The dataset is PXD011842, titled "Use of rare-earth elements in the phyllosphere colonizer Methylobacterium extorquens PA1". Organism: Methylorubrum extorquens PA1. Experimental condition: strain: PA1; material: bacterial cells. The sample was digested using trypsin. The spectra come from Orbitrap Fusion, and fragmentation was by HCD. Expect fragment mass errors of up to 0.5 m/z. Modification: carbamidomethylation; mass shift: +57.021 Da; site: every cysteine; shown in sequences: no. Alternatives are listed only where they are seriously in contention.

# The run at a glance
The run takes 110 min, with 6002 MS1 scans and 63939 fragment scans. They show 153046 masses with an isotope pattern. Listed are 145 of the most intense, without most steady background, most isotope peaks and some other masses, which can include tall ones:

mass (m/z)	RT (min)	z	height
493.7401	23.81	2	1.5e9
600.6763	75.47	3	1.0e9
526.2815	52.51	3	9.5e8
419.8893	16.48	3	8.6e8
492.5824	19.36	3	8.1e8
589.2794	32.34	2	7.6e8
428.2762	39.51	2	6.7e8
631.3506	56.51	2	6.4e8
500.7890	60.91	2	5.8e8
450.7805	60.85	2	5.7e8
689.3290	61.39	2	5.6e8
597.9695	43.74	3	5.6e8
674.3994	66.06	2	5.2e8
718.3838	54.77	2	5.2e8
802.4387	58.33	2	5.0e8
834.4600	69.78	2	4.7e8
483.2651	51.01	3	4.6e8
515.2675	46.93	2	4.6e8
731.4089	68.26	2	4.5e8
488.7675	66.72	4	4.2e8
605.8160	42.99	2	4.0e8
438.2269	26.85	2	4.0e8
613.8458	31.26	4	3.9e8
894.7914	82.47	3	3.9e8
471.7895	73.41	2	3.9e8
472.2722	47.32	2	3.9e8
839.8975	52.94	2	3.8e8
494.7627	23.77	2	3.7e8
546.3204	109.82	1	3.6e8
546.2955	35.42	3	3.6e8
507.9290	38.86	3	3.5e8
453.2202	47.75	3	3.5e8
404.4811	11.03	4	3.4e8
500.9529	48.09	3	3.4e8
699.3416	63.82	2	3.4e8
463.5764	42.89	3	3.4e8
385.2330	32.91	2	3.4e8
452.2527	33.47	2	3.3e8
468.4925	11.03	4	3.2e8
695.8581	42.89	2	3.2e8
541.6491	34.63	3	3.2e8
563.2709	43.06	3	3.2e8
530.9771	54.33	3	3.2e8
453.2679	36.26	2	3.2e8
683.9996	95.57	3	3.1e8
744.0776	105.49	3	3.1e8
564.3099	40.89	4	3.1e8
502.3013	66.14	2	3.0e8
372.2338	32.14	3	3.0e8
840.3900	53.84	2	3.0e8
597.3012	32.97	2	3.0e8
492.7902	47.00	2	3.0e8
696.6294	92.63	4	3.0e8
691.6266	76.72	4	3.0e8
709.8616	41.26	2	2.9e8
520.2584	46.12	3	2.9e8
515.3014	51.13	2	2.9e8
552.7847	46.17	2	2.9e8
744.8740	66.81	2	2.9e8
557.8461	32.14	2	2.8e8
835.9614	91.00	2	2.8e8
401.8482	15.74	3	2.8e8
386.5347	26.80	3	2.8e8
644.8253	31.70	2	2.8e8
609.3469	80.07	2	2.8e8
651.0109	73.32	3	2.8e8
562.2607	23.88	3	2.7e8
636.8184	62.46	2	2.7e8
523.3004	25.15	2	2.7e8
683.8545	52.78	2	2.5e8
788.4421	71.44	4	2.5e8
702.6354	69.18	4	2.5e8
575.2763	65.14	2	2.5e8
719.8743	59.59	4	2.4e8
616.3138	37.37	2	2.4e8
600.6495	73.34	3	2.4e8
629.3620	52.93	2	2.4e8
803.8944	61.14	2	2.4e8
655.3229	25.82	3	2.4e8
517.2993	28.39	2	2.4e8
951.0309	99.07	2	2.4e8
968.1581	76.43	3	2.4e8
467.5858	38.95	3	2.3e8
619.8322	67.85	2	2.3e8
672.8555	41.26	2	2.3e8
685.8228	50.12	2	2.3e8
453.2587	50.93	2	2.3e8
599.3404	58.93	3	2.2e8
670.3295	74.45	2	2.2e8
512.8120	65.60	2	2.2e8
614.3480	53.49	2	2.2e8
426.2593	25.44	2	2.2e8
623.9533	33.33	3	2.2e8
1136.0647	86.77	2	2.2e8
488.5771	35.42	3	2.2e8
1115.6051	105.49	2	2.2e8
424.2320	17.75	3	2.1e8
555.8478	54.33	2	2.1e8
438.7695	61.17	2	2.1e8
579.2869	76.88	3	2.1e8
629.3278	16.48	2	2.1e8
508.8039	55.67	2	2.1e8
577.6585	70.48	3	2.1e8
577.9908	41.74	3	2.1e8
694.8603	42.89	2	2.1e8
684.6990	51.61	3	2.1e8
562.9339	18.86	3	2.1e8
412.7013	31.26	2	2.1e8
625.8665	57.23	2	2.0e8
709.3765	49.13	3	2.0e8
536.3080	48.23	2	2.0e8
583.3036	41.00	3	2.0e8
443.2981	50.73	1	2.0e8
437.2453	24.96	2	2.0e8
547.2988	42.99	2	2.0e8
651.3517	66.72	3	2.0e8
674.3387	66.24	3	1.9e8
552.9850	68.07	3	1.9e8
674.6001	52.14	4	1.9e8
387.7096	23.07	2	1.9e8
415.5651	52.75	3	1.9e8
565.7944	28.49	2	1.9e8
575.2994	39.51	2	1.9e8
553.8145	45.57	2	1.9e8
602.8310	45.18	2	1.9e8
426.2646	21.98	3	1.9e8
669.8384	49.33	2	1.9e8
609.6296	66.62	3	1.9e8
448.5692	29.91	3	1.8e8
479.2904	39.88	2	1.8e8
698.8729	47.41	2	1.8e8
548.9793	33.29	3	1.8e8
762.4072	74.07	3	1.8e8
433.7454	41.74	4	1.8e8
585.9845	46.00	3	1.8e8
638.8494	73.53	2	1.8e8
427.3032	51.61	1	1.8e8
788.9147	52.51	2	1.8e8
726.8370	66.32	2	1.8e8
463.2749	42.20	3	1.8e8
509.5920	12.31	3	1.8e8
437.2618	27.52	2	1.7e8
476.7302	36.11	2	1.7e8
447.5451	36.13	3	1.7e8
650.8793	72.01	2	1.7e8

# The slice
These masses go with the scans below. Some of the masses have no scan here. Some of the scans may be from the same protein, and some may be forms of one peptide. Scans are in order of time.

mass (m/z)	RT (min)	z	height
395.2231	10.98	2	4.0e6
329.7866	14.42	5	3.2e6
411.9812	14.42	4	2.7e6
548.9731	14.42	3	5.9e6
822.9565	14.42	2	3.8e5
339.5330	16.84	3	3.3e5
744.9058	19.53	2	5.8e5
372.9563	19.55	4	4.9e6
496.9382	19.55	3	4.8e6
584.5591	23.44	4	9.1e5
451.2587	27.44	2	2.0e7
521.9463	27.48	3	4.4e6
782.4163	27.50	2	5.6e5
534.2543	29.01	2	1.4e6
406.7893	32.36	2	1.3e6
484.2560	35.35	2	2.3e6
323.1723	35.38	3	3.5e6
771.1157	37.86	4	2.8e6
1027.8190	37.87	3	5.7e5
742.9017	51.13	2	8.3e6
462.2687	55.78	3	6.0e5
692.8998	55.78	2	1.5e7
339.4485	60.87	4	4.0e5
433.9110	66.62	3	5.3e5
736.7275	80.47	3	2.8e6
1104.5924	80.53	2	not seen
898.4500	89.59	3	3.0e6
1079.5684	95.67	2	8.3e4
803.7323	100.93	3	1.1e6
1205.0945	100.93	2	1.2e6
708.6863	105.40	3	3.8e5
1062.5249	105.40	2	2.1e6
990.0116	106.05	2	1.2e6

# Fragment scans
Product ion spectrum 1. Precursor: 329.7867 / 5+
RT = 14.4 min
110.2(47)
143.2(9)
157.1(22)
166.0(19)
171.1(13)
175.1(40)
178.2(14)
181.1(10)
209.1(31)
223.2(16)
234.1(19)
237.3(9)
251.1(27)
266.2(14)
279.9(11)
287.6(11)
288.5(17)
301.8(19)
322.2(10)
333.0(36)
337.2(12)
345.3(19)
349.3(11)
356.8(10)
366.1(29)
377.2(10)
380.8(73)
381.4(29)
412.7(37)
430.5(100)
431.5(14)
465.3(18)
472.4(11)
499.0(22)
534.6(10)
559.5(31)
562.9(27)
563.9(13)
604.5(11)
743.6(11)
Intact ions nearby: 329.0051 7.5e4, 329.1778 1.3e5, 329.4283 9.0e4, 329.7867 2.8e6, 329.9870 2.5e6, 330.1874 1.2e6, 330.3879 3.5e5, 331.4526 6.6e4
Identified fragments: y1 +R at 175.1, y6++ at 345.3, y7++ +A at 380.8, y8++ +V at 430.5, y9++ +H at 499.0, y9+++ at 333.0, y10++ +A at 534.6, y10+++ at 356.8, y11++ +G at 562.9, b3 +ALH at 322.2, y4-NH3 at 472.4, a2 or y1-H2O at 157.1, immonium H at 110.2
Suggested sequence: ALHAQGAHVALSGTRR (prob. 99%)

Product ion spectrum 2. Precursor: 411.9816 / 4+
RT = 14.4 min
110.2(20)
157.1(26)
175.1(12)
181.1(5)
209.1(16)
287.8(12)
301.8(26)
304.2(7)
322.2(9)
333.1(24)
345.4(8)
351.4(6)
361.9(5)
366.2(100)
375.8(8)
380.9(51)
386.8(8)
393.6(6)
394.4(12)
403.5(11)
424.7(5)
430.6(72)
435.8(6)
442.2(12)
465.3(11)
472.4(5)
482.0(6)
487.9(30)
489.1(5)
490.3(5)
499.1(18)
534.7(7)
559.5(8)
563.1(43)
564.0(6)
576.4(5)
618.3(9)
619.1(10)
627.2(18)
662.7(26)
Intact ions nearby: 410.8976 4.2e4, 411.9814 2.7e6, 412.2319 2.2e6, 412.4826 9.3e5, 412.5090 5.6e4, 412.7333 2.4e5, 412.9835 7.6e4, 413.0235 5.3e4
The same neutral mass as scan 1, in a different charge state and at about the same time. Recurring here: scan 1's b3, y1, y6++, y7++, y8++, y9++, y9+++ and y11++.
Identified fragments: y1 +R at 175.1, y5 at 576.4, y6++ +L at 345.4, y7++ +A at 380.9, y8++ +V at 430.6, y9++ +H at 499.1, y9+++ at 333.1, y11++ +GA at 563.1, y11+++ at 375.8, y12++ +Q at 627.2, y13++ +A at 662.7, y13+++ at 442.2, y14+++ +H at 487.9, b3 +ALH at 322.2, b3-H2O at 304.2, a2 or y1-H2O at 157.1, immonium H at 110.2
Suggested sequence: ALHAQGAHVALSGTRR (prob. 99%)

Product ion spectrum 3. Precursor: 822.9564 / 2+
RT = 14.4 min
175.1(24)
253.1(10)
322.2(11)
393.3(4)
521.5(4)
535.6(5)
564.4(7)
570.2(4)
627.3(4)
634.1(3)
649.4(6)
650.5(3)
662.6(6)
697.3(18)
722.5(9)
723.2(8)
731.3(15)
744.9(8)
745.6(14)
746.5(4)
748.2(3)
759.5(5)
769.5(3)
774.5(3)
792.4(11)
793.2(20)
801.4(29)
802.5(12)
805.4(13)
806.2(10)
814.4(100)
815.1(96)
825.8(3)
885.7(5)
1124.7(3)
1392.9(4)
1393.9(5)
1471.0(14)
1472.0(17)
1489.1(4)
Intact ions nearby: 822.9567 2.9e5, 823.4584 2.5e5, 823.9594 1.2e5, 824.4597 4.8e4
The same neutral mass as scan 2, at another charge and at about the same time. Shared peaks include scan 2's b3, y1, y12++ and y13++.
Identified fragments: y1 +R at 175.1, y11 at 1124.7, y12++ +Q at 627.3, y13++ +A at 662.6, y14++ +H at 731.3, b3 +ALH at 322.2, b4 +A at 393.3, b5 +Q at 521.5, b7 +GA at 649.4, b9 +HV at 885.7, b11++ +AL at 535.6, b15 at 1471.0, b8-NH3 at 769.5, prec-H2O++ at 814.4, b7 M+1 at 650.5
Suggested sequence: ALHAQGAHVALSGTRR (prob. 99%)

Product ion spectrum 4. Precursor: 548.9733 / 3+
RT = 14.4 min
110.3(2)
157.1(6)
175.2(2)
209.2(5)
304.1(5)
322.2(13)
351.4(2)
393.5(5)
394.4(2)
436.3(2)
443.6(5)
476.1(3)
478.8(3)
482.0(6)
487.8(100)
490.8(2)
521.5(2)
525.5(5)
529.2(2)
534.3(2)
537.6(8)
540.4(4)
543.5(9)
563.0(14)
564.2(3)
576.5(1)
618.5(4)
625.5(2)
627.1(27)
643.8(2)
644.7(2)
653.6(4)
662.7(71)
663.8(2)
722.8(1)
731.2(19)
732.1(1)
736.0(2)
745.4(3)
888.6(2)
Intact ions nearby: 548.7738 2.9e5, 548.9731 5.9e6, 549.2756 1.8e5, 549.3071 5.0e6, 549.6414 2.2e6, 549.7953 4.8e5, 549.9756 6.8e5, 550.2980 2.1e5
The same neutral mass as scan 3, in a different charge state and at about the same time. Shared peaks include that scan's b3, b4, y1, y12++, y13++ and y14++.
Identified fragments: y1 +R at 175.2, y11++ at 563.0, y12++ +Q at 627.1, y13++ +A at 662.7, y14++ +H at 731.2, y14+++ at 487.8, b3 +ALH at 322.2, b4 +A at 393.5, b9++ at 443.6, b10++ +A at 478.8, b15++ at 736.0, b3-H2O at 304.1
Suggested sequence: ALHAQGAHVALSGTRR (prob. 99%)

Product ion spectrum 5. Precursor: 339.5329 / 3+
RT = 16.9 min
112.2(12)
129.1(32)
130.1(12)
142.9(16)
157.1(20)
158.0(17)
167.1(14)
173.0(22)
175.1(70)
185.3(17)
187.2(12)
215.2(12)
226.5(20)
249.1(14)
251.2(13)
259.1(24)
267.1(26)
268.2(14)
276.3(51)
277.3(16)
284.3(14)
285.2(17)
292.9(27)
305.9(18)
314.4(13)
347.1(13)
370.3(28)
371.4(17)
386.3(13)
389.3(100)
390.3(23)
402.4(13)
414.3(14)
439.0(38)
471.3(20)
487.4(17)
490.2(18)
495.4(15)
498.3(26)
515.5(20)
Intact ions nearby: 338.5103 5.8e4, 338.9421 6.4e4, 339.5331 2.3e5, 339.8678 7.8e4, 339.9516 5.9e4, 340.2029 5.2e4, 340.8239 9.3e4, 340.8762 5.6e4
Identified fragments: y1 +R at 175.1, y2 +T at 276.3, y3 +L at 389.3, b2 +QR at 285.2, b3 +E at 414.3, a3 at 386.3, y3 M+1 at 390.3
Suggested sequence: QRETILTR (prob. 99%)

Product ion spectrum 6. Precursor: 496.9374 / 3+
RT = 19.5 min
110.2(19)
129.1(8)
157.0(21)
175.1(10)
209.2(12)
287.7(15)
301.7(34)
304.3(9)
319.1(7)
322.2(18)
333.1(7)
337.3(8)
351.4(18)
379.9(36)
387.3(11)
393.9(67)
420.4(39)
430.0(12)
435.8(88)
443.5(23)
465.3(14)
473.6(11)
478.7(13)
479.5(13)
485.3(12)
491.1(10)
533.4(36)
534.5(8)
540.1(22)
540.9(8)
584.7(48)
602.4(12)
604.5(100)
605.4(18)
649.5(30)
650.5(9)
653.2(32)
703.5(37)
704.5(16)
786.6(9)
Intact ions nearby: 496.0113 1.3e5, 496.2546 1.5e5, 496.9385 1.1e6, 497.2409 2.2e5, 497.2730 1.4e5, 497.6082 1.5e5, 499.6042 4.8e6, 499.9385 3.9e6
Against scan 2, this peptide measures about 156.11 Da lighter. Shared peaks include that scan's b3 and y1. Moved by the same mass, divided by the ion's charge: scan 2's y5 to 420.4 (y4 here), y13++ to 584.7 (y12++ here), y14+++ to 435.8 (y13+++ here).
Identified fragments: y1 +R at 175.1, y3 +GT at 333.1, y4 +S at 420.4, y5 +L at 533.4, y6 +A at 604.5, y7 +V at 703.5, y12++ at 584.7, y13++ +H at 653.2, y13+++ at 435.8, y14+++ +L at 473.6, b3 +ALH at 322.2, b7 at 649.5, b8 +H at 786.6, b8++ at 393.9, b9++ +V at 443.5, b10++ +A at 478.7, y11-H2O++ at 540.1, b3-H2O at 304.3, prec-H2O+++ at 491.1, immonium H at 110.2, y5 M+1 at 534.5, y6 M+1 at 605.4, b7 M+1 at 650.5, y7 M+1 at 704.5
Suggested sequence: ALHAQGAHVALSGTR (prob. 99%)

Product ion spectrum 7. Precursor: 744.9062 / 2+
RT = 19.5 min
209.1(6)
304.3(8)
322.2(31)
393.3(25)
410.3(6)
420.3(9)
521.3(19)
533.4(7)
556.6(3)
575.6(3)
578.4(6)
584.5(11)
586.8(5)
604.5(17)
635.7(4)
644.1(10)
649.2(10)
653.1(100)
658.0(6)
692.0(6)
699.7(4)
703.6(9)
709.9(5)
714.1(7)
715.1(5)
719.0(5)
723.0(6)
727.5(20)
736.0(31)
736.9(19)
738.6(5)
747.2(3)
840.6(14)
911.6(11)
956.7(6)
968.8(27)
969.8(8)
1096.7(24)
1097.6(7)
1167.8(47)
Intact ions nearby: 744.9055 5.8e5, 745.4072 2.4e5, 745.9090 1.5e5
The same neutral mass as scan 6, in a different charge state and at about the same time. Shared peaks include that scan's b3, y4, y5, y6, y7, y12++ and y13++.
Identified fragments: y4 at 420.3, y5 +L at 533.4, y6 +A at 604.5, y7 +V at 703.6, y8 +H at 840.6, y9 +A at 911.6, y10 +G at 968.8, y11 +Q at 1096.7, y12 +A at 1167.8, y12++ at 584.5, y13++ +H at 653.1, b3 +ALH at 322.2, b4 +A at 393.3, b5 +Q at 521.3, b6 +G at 578.4, b10 at 956.7, b14++ at 658.0, y12-H2O++ at 575.6, y13-H2O++ at 644.1, b3-H2O at 304.3, b7 or b14-H2O++ at 649.2, prec-H2O++ at 736.0, y10 M+1 at 969.8, y11 M+1 at 1097.6
Suggested sequence: ALHAQGAHVALSGTR (prob. 99%)

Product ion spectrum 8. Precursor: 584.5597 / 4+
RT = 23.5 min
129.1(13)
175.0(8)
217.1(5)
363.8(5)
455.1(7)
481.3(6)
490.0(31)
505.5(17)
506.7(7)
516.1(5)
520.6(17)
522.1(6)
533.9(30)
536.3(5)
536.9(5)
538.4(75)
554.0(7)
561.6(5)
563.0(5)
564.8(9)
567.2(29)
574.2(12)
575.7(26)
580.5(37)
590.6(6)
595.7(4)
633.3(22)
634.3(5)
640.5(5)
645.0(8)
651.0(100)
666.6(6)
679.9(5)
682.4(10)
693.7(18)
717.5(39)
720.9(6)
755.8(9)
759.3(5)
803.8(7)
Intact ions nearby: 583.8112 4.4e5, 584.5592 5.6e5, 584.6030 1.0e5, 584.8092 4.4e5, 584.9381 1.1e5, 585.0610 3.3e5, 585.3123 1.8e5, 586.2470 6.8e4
Identified fragments: y1 +R at 175.0, y9++ at 490.0, y10++ +Q at 554.0, y12++ +GT at 633.3, y13++ +V at 682.4, y16+++ +REA at 574.2, y18+++ +TE at 651.0, y19+++ +K at 693.7, y21+++ +DA at 755.8, b10++ at 536.3, b11++ +G at 564.8, y20+++ or y14++ at 717.5
Suggested sequence: ADAKTEREAVGTQPPGRPLGER (prob. 99%)

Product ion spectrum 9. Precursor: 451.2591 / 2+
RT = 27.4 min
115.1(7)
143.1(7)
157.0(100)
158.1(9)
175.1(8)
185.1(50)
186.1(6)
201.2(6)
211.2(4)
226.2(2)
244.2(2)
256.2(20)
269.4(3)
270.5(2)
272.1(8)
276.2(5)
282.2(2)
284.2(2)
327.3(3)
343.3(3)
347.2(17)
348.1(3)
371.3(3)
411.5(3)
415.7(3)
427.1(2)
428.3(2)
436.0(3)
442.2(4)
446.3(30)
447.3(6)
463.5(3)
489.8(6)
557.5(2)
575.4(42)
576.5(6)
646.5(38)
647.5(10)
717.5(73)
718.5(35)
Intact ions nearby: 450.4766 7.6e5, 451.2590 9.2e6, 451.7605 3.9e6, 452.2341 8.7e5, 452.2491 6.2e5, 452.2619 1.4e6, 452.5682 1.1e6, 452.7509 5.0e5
Identified fragments: y1 +R at 175.1, y2 +T at 276.2, y3 +A at 347.2, y4 +V at 446.3, y5 +E at 575.4, y6 +A at 646.5, y7 +A at 717.5, b2 +AL at 185.1, b3 +A at 256.2, b4 +A at 327.3, a2 or y1-H2O at 157.0, y4 M+1 at 447.3, y5 M+1 at 576.5, y6 M+1 at 647.5, y7 M+1 at 718.5
Suggested sequence: ALAAEVATR (prob. 99%)

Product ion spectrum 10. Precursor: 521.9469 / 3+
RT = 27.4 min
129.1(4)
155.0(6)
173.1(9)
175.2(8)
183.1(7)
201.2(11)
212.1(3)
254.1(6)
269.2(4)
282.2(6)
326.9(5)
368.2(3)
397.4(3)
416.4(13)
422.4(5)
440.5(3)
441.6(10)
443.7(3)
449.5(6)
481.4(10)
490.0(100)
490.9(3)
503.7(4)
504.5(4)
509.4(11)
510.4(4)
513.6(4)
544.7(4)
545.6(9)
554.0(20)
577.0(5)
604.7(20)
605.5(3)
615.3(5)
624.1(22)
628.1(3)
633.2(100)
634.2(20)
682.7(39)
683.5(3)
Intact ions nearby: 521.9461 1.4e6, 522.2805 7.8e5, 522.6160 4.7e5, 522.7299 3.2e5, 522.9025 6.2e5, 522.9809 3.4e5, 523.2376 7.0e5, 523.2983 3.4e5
Relative to scan 8, this peptide measures about 771.39 Da lighter. The peaks in common include that scan's y1, y9++, y10++, y12++ and y13++.
Identified fragments: y1 +R at 175.2, y8++ at 441.6, y9++ +P at 490.0, y10++ +Q at 554.0, y11++ +T at 604.7, y12++ +G at 633.2, y13++ +V at 682.7, b2 +EA at 201.2, y12-H2O++ at 624.1, b2-H2O at 183.1, b3-H2O at 282.2, a2 at 173.1
Suggested sequence: EAVGTQPPGRPLGER (prob. 99%)

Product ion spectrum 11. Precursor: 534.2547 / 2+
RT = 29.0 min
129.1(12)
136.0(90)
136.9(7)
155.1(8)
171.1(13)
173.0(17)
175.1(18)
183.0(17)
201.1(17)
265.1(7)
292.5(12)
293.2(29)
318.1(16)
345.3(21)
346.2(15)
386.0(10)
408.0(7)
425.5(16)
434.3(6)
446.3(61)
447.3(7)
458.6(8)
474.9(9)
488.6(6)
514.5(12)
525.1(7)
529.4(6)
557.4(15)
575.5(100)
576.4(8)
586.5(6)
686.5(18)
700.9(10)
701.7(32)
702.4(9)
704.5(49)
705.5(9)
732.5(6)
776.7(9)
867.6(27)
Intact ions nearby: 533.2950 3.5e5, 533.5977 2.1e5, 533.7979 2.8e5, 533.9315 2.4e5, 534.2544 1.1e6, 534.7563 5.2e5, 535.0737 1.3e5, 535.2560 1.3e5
Identified fragments: y1 +R at 175.1, y3 +GL at 345.3, y4 +T at 446.3, y5 +E at 575.5, y6 +E at 704.5, y7 +Y at 867.6, y7++ at 434.3, b2 +EA at 201.1, y5-H2O at 557.4, b2-H2O at 183.0, a2 at 173.0, immonium Y at 136.0, y4 M+1 at 447.3, y5 M+1 at 576.4, y6 M+1 at 705.5
Suggested sequence: EAYEETGLR (prob. 99%)

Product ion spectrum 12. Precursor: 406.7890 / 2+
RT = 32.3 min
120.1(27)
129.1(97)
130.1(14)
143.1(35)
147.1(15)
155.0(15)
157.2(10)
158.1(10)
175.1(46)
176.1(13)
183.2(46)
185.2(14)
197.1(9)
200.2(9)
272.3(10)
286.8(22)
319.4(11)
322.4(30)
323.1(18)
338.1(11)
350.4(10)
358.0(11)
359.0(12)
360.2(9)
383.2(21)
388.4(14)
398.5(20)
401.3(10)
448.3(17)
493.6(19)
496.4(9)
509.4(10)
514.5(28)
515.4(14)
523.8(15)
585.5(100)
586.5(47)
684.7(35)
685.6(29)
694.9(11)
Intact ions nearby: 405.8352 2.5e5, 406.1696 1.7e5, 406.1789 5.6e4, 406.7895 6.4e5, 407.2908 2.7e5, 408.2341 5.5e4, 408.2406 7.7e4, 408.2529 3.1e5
Identified fragments: y1 +R at 175.1, y3 +LI at 401.3, y4 +L at 514.5, y5 +A at 585.5, y6 +V at 684.7, y1-H2O at 157.2, a2 at 200.2, y5 M+1 at 586.5
Suggested sequence: KVALLIR (prob. 99%)

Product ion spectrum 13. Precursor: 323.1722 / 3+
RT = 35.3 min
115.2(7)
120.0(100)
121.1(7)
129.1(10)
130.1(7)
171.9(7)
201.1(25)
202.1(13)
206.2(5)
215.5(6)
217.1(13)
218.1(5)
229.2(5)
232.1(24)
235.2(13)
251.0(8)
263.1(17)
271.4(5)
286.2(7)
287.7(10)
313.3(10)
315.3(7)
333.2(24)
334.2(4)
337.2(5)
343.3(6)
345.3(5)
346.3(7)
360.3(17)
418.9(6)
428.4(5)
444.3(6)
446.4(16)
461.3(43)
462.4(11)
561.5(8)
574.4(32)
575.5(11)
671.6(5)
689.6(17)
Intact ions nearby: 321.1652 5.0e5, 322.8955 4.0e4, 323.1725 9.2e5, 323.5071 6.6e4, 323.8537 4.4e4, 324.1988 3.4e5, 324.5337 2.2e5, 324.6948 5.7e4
Identified fragments: y3 +GRK at 360.3, y4 +T at 461.3, y5 +L at 574.4, y5++ at 287.7, y6 +D at 689.6, y6++ at 345.3, y7++ +F at 418.9, b6++ at 333.2, y1-H2O at 129.1, y2-NH3 at 286.2, y3-NH3 at 343.3, a2 at 251.0, immonium F at 120.0, y4 M+1 at 462.4, y5 M+1 at 575.5
Suggested sequence: MFDLTGRK (prob. 99%)

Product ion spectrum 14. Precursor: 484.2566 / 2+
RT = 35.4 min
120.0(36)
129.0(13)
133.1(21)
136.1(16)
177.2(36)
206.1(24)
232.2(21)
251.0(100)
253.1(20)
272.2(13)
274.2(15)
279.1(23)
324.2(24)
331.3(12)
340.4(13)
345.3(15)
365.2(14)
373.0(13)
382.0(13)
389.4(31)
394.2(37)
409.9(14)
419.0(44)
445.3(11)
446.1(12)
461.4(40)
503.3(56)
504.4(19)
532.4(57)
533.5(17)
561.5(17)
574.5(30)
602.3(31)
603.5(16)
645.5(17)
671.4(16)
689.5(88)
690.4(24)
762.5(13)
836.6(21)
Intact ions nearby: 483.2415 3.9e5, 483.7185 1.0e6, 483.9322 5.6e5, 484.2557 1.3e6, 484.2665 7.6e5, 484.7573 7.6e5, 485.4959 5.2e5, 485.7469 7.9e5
Same neutral mass as scan 13, in a different charge state and at about the same time. Recurring here: scan 13's y4, y5, y6, y6++ and y7++.
Identified fragments: y4 at 461.4, y5 +L at 574.5, y6 +D at 689.5, y6++ at 345.3, y7 +F at 836.6, y7++ at 419.0, b3 +MFD at 394.2, immonium F at 120.0, y6 M+1 at 690.4
Suggested sequence: MFDLTGRK (prob. 95%)

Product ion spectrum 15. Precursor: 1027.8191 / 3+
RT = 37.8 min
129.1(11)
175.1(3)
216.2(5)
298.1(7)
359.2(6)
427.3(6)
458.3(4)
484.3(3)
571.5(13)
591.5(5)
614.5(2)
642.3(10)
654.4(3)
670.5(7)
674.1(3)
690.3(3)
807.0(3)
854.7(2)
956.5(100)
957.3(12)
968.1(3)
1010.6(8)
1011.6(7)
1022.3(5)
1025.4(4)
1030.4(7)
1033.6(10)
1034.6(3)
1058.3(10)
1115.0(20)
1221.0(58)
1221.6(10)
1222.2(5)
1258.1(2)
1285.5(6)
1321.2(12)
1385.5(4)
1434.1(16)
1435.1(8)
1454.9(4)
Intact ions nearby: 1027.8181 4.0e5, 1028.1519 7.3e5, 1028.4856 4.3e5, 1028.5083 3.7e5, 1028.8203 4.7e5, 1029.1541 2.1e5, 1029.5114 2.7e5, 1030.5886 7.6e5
Identified fragments: y1 +R at 175.1, y6 at 654.4, y10 at 1033.6, y22++ at 1058.3, y23++ +L at 1115.0, y25++ +PD at 1221.0, y26++ +E at 1285.5, y28++ +EA at 1385.5, y29++ +P at 1434.1, y29+++ at 956.5, b2 +SK at 216.2, b6 at 642.3, b9++ +PDL at 484.3, b21++ at 1025.4, b26++ at 1258.1, y10 M+1 at 1034.6
Suggested sequence: SKPEAEPDLGPTGPASAEGEKPGPQSGGYDR (prob. 90%)

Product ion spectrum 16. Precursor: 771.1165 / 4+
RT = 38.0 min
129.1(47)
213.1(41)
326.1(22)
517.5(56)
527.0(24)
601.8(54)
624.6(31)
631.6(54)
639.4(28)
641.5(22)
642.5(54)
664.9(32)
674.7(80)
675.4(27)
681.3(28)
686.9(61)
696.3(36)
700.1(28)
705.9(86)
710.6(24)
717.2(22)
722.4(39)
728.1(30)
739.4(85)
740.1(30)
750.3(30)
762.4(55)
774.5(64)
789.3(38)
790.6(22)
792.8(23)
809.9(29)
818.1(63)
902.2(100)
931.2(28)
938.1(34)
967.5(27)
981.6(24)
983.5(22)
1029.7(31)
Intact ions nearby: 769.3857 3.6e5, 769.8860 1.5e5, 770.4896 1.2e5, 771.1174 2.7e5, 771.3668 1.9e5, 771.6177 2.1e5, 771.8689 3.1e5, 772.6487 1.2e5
Identified fragments: y10++ at 517.5, y15++ at 774.5, y16++ +S at 818.1, y18++ +PA at 902.2, y18+++ at 601.8, y21++ +PTG at 1029.7, y21+++ at 686.9, y22+++ +G at 705.9, b6 at 642.5, b7 +P at 739.4, b9 +DL at 967.5
Suggested sequence: SKPEAEPDLGPTGPASAEGEKPGPQSGGYDR (prob. 90%)

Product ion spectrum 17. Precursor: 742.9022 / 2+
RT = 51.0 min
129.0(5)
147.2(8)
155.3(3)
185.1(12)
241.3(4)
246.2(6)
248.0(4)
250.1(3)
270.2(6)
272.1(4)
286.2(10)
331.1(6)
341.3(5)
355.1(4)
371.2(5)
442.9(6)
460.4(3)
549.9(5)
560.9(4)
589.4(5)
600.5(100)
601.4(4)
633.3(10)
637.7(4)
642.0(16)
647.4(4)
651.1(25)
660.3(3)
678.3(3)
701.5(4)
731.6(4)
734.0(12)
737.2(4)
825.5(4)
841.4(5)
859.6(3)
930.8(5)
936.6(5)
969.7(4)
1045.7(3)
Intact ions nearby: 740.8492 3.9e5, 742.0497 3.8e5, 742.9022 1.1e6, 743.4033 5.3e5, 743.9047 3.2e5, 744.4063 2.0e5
Identified fragments: y1 +K at 147.2, y2 +V at 246.2, y4 +TI at 460.4, y5 +E at 589.4, y6 +A at 660.3, y7 +A at 731.6, y8 +Q at 859.6, y9 +A at 930.8, y10 +D at 1045.7, y12++ +PG at 600.5, y13++ +T at 651.1, b2 +LA at 185.1, b3 +T at 286.2, b9 at 825.5, y3-H2O at 341.3, y8-H2O at 841.4, y13-H2O++ at 642.0, prec-H2O++ at 734.0
Suggested sequence: LATPGDAQAAETIVK (prob. 99%)

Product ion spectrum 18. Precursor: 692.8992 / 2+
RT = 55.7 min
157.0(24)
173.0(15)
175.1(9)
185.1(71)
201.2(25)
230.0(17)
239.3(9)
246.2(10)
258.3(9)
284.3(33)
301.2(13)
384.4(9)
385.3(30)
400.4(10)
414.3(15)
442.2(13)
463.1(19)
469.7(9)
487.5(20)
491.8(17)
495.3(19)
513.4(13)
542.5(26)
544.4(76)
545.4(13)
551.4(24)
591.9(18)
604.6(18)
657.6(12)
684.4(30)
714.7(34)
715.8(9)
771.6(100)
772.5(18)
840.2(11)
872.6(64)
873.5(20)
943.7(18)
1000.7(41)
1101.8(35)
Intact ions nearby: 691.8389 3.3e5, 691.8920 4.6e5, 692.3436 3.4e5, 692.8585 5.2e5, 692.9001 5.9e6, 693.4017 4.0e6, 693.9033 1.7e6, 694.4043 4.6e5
Identified fragments: y2 +AR at 246.2, y5 +GAI at 487.5, y6 +G at 544.4, y7 +L at 657.6, y8 +G at 714.7, y9 +G at 771.6, y10 +T at 872.6, y11 +A at 943.7, y12 +G at 1000.7, y13 +T at 1101.8, y13++ at 551.4, b2 +AL at 185.1, b3 +V at 284.3, b4 +T at 385.3, b6 +GA at 513.4, y13-H2O++ at 542.5, b6-H2O at 495.3, prec-H2O++ at 684.4, y6 M+1 at 545.4, y8 M+1 at 715.8, y9 M+1 at 772.5, y10 M+1 at 873.5
Suggested sequence: ALVTGATGGLGGAIAR (prob. 99%)

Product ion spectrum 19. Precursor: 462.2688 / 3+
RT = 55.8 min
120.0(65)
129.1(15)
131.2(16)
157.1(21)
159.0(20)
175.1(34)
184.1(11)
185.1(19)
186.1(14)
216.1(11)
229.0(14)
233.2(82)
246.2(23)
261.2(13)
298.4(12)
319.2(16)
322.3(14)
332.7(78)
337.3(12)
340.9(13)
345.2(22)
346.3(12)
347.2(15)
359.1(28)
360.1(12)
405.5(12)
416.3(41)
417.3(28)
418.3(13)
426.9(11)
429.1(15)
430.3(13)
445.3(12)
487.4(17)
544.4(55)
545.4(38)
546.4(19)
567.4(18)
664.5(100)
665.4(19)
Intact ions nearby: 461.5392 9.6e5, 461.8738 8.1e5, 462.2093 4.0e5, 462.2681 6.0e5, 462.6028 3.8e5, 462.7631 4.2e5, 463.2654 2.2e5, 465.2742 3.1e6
The same neutral mass as scan 18, at another charge and at about the same time. The peaks in common include that scan's b2, y2, y5 and y6.
Identified fragments: y1 +R at 175.1, y2 +A at 246.2, y3 +I at 359.1, y5 +GA at 487.4, y6 +G at 544.4, b2 +AL at 185.1, a2 or y1-H2O at 157.1
Suggested sequence: ALVTGATGGLGGAIAR (prob. 90%)

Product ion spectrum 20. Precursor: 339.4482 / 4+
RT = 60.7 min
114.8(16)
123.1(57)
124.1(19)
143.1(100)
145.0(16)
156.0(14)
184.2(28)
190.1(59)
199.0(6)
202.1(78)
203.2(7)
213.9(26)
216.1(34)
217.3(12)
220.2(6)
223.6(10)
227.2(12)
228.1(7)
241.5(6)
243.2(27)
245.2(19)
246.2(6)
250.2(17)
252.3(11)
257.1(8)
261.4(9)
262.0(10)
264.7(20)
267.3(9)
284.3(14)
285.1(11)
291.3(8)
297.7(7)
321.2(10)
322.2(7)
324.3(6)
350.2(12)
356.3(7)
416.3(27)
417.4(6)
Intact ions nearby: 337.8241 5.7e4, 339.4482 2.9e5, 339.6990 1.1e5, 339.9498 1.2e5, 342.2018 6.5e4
Identified fragments: none
Suggested sequence: none found

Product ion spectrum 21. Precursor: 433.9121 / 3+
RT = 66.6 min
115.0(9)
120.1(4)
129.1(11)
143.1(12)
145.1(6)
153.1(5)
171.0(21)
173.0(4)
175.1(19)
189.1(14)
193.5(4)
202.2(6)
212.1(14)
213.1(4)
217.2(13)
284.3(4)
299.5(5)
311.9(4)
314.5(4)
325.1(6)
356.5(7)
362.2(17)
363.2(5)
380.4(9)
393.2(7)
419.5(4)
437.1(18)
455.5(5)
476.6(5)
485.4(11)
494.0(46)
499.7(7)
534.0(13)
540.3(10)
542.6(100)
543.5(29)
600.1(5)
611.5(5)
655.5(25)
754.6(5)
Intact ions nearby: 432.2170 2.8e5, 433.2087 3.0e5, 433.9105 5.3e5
Identified fragments: none
Suggested sequence: no peptide assigned

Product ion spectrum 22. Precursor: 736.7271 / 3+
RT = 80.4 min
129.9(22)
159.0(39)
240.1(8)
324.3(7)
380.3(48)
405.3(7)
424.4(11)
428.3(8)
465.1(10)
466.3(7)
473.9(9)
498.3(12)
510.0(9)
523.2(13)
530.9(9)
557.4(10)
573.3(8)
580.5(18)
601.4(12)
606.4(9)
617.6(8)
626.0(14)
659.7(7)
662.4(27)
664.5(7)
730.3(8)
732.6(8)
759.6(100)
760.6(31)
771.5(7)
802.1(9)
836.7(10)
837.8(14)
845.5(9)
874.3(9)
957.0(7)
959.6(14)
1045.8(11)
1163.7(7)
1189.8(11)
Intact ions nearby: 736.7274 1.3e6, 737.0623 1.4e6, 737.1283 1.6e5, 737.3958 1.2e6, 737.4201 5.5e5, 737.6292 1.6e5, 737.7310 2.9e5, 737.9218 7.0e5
Identified fragments: y3 +TER at 405.3, y6 +GIS at 662.4, y7 +P at 759.6, y7++ at 380.3, y9 +SL at 959.6, y10++ +W at 573.3, b5 at 580.5, b8-H2O at 845.5, b10-H2O at 1045.8, immonium W at 159.0, y7 M+1 at 760.6
Suggested sequence: LSHLEPVSTVWSLPGISTER (prob. 90%)

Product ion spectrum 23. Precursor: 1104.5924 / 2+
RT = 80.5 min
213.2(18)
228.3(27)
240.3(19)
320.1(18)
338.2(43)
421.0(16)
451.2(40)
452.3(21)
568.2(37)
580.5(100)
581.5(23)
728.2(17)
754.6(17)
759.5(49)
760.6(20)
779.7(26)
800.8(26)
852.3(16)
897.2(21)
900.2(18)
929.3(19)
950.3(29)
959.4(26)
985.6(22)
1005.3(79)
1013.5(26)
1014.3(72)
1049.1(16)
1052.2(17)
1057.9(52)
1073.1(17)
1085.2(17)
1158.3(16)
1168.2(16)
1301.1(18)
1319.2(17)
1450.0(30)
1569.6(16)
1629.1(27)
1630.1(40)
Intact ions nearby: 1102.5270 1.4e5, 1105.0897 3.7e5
The same neutral mass as scan 22, in a different charge state and at about the same time. Shared peaks include scan 22's b5, y7 and y9.
Identified fragments: y7 at 759.5, y9 +SL at 959.4, y15 at 1629.1, b3 +LSH at 338.2, b4 +L at 451.2, b5 +E at 580.5, b13 at 1450.0, b3-H2O at 320.1, b5 M+1 at 581.5, y7 M+1 at 760.6
Suggested sequence: LSHLEPVSTVWSLPGISTER (prob. 90%)

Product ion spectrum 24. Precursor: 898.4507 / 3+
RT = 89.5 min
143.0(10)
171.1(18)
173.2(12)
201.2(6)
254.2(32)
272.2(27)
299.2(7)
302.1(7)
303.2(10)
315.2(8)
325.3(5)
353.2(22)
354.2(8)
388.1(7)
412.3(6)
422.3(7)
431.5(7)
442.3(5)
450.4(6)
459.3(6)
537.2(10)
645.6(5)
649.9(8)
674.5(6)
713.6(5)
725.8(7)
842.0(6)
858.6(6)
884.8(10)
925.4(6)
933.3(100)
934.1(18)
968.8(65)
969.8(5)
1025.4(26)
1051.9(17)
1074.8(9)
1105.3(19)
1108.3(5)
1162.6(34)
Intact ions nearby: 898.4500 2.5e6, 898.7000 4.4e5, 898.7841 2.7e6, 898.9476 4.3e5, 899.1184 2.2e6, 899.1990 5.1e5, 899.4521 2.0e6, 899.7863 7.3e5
Identified fragments: y2 +QR at 303.2, y3 +K at 431.5, y5 +NE at 674.5, y7 +AL at 858.6, y9 +TD at 1074.8, y13++ at 725.8, y16++ +GFI at 884.8, y17++ +P at 933.3, y18++ +A at 968.8, y19++ +I at 1025.4, y20++ +C at 1105.3, y21++ +N at 1162.6, y23+++ +TV at 842.0, b2 +GI at 171.1, b3 +T at 272.2, b6 +VNC at 645.6, b3-H2O at 254.2, b4-H2O at 353.2, a2 at 143.0
Suggested sequence: GITVNCIAPGFISSAMTDALNEKQR (prob. 99%)

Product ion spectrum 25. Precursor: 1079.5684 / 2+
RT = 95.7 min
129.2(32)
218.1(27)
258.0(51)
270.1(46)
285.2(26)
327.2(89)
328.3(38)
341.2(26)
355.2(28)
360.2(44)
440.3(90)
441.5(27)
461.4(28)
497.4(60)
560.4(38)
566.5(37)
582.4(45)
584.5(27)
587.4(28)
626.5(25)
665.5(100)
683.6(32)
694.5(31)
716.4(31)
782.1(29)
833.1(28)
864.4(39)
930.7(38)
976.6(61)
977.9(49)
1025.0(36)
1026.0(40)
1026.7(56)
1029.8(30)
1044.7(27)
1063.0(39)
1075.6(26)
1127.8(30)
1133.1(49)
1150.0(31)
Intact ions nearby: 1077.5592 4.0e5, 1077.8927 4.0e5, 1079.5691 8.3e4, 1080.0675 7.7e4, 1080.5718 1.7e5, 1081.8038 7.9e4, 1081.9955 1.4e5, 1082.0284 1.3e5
Identified fragments: y2 +AK at 218.1, y4 +AA at 360.2, y7 +GNY at 694.5, y10 +PGQ at 976.6, b2 +[Carbamyl]-II at 270.1, b3 +G at 327.2, b4 +I at 440.3, b5 +G at 497.4, b6 +S at 584.5, b7 +V at 683.6, b6-H2O at 566.5, b7-H2O at 665.5, a1 at 129.2
Suggested sequence: [Carbamyl]-IIGIGSVVGATGNPGQGNYAAAK (prob. 90%)

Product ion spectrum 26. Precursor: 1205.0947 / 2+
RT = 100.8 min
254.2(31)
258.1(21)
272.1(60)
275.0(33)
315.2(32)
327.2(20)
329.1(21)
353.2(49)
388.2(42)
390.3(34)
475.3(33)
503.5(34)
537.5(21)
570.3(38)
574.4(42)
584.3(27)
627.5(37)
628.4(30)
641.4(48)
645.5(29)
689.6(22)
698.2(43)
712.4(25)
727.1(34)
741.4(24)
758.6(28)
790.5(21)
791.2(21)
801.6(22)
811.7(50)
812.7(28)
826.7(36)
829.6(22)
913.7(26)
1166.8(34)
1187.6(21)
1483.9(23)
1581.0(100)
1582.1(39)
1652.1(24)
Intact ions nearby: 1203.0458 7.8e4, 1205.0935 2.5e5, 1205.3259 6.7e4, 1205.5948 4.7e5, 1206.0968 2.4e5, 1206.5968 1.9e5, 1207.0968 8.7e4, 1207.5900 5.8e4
Against scan 24, the neutral mass is about 284.16 Da lighter. Recurring here: scan 24's b3 and b6. Moved by the same mass, divided by the ion's charge: scan 24's y5 to 390.3 (y3 here), y7 to 574.4 (y5 here), y9 to 790.5 (y7 here), y17++ to 791.2 (y15++ here), y18++ to 826.7 (y16++ here).
Identified fragments: y3 +NEK at 390.3, y4 +L at 503.5, y5 +A at 574.4, y6 +D at 689.6, y7 +T at 790.5, y11 at 1166.8, y14 +GFI at 1483.9, y15 +P at 1581.0, y15++ at 791.2, y16 +A at 1652.1, y16++ at 826.7, b3 +GIT at 272.1, b6 +VNC at 645.5, b7 +I at 758.6, b8 +A at 829.6, b6-H2O at 627.5, b7-NH3 at 741.4, b8-H2O at 811.7, a8 at 801.6, y15 M+1 at 1582.1
Suggested sequence: GITVNCIAPGFISSAMTDALNEK (prob. 99%)

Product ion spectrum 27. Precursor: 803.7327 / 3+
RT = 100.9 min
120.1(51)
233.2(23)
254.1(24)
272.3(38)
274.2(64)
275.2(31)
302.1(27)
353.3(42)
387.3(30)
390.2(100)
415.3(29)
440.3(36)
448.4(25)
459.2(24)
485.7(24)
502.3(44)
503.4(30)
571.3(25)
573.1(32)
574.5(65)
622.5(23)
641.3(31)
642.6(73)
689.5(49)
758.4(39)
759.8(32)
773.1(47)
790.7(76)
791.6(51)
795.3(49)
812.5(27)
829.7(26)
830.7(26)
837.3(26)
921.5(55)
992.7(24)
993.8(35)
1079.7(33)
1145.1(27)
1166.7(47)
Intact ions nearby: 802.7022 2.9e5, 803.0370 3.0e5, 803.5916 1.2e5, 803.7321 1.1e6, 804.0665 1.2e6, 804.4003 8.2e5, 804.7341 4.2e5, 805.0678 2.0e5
The same neutral mass as scan 26, in a different charge state and at about the same time. The peaks in common include scan 26's b7, b8, y3, y4, y5, y6, y7 and y11.
Identified fragments: y3 +NEK at 390.2, y4 +L at 503.4, y5 +A at 574.5, y6 +D at 689.5, y7 +T at 790.7, y8 +M at 921.5, y9 +A at 992.7, y10 +S at 1079.7, y11 +S at 1166.7, b3 +GIT at 272.3, b7 at 758.4, b8 +A at 829.7, b8++ at 415.3, b12++ at 622.5, b8-NH3 at 812.5, immonium F at 120.1, y7 M+1 at 791.6
Suggested sequence: GITVNCIAPGFISSAMTDALNEK (prob. 99%)

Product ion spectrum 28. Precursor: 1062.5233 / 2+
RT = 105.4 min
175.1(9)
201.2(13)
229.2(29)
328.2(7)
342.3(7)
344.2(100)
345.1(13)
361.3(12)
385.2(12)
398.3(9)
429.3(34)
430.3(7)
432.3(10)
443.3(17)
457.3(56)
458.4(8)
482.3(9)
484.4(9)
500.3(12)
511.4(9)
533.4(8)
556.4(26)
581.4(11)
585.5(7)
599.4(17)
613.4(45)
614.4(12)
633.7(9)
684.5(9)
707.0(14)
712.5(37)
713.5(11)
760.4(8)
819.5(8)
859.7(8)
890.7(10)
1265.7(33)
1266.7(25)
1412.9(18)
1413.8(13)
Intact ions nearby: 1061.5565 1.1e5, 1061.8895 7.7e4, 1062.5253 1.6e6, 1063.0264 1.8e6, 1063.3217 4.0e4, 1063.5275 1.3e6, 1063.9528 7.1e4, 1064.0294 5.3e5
Identified fragments: y1 +R at 175.1, y2 +W at 361.3, y3 +A at 432.3, y4 +T at 533.4, y7 +SAQ at 819.5, y8 +A at 890.7, y11 +PDY at 1265.7, y11++ at 633.7, y12 +F at 1412.9, y12++ at 707.0, b2 +DL at 229.2, b3 +D at 344.2, b4 +I at 457.3, b5 +V at 556.4, b6 +G at 613.4, b7 +V at 712.5, b8 +F at 859.7, a2 at 201.2, a4 at 429.3, a6 at 585.5, a7 at 684.5, b4 M+1 at 458.4, b6 M+1 at 614.4, b7 M+1 at 713.5, y11 M+1 at 1266.7, y12 M+1 at 1413.8
Suggested sequence: DLDIVGVFPDYASAQTAWR (prob. 99%)

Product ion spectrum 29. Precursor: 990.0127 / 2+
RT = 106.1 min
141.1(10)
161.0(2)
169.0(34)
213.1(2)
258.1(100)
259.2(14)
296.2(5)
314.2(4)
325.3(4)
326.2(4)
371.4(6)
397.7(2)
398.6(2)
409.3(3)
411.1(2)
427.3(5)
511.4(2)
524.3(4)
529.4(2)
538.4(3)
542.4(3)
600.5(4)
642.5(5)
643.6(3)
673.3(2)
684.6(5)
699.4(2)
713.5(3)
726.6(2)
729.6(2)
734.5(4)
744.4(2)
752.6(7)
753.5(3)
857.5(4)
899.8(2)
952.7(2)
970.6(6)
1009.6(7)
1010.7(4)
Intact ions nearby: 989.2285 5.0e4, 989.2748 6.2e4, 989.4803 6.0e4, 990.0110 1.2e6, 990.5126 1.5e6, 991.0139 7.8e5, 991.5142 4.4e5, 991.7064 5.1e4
Identified fragments: y2 +AA at 161.0, y3 +P at 258.1, y4 +L at 371.4, y7 +PDT at 684.6, y10 +PID at 1009.6, b6 at 642.5, b7 +A at 713.5, b10 +EGA at 970.6, y10 M+1 at 1010.7
Suggested sequence: ALISAWAEGAPIDPDTLPAA (prob. 90%)

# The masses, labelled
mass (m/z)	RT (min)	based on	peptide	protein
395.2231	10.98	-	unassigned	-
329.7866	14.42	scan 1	ALHAQGAHVALSGTRR	fabG
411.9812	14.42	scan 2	ALHAQGAHVALSGTRR	fabG
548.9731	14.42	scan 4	ALHAQGAHVALSGTRR	fabG
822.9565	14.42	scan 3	ALHAQGAHVALSGTRR	fabG
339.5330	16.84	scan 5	QRETILTR	fabG
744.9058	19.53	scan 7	ALHAQGAHVALSGTR	fabG
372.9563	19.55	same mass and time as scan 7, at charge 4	ALHAQGAHVALSGTR	fabG
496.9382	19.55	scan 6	ALHAQGAHVALSGTR	fabG
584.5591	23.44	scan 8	ADAKTEREAVGTQPPGRPLGER	Uncharacterized protein (A0A1S1P0F8)
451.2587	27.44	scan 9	ALAAEVATR	fabG
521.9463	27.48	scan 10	EAVGTQPPGRPLGER	Uncharacterized protein (A0A1S1P0F8)
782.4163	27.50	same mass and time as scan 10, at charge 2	EAVGTQPPGRPLGER	Uncharacterized protein (A0A1S1P0F8)
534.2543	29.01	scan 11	EAYEETGLR	a variant or close relative of GDP-mannose pyrophosphatase (A0A1S1P303)
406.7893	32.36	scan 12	KVALLIR	GDP-mannose pyrophosphatase (A0A1S1P303)
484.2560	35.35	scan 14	MFDLTGRK	fabG
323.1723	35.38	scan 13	MFDLTGRK	fabG
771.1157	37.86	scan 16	SKPEAEPDLGPTGPASAEGEKPGPQSGGYDR	Uncharacterized protein (A0A1S1P0F8)
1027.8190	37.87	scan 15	SKPEAEPDLGPTGPASAEGEKPGPQSGGYDR	Uncharacterized protein (A0A1S1P0F8)
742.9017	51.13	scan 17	LATPGDAQAAETIVK	otsB
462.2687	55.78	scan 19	ALVTGATGGLGGAIAR	fabG
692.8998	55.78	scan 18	ALVTGATGGLGGAIAR	fabG
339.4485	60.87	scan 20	unassigned	-
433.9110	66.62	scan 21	unassigned	-
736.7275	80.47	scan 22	LSHLEPVSTVWSLPGISTER	GDP-mannose pyrophosphatase (A0A1S1P303)
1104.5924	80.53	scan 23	LSHLEPVSTVWSLPGISTER	GDP-mannose pyrophosphatase (A0A1S1P303)
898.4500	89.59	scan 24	GITVNCIAPGFISSAMTDALNEKQR	fabG
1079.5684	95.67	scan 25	[Carbamyl]-IIGIGSVVGATGNPGQGNYAAAK	fabG
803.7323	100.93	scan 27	GITVNCIAPGFISSAMTDALNEK	fabG
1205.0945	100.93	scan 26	GITVNCIAPGFISSAMTDALNEK	fabG
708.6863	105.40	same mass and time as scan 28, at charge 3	DLDIVGVFPDYASAQTAWR	DUF4170 domain-containing protein (A0A1S1P095)
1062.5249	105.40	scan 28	DLDIVGVFPDYASAQTAWR	DUF4170 domain-containing protein (A0A1S1P095)
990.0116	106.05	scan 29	ALISAWAEGAPIDPDTLPAA	otsB

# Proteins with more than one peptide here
- Scans 1, 2, 3, 4, 5, 6, 7, 9, 13, 14, 18, 19, 24, 25, 26 and 27: 9 peptides of 3-oxoacyl-[acyl-carrier-protein] reductase (fabG, A0A1P8QKX0, Methylorubrum extorquens). These scans cover residues 1-40, 135-157 and 166-205 of its 246 residues.
- Scans 8, 10, 15 and 16: 3 peptides of Uncharacterized protein (BK022_25330, A0A1S1P0F8, Methylorubrum extorquens). These scans cover residues 2-54 of its 71 residues.
- Scans 11, 12, 22 and 23: 3 peptides of GDP-mannose pyrophosphatase (BK022_18115, A0A1S1P303, Methylorubrum extorquens) or of its close relatives.
- Scans 17 and 29: 2 peptides of Trehalose 6-phosphate phosphatase (otsB, A0AAX3WDP8, Methylorubrum extorquens). These scans cover residues 127-141 and 232-251 of its 251 residues.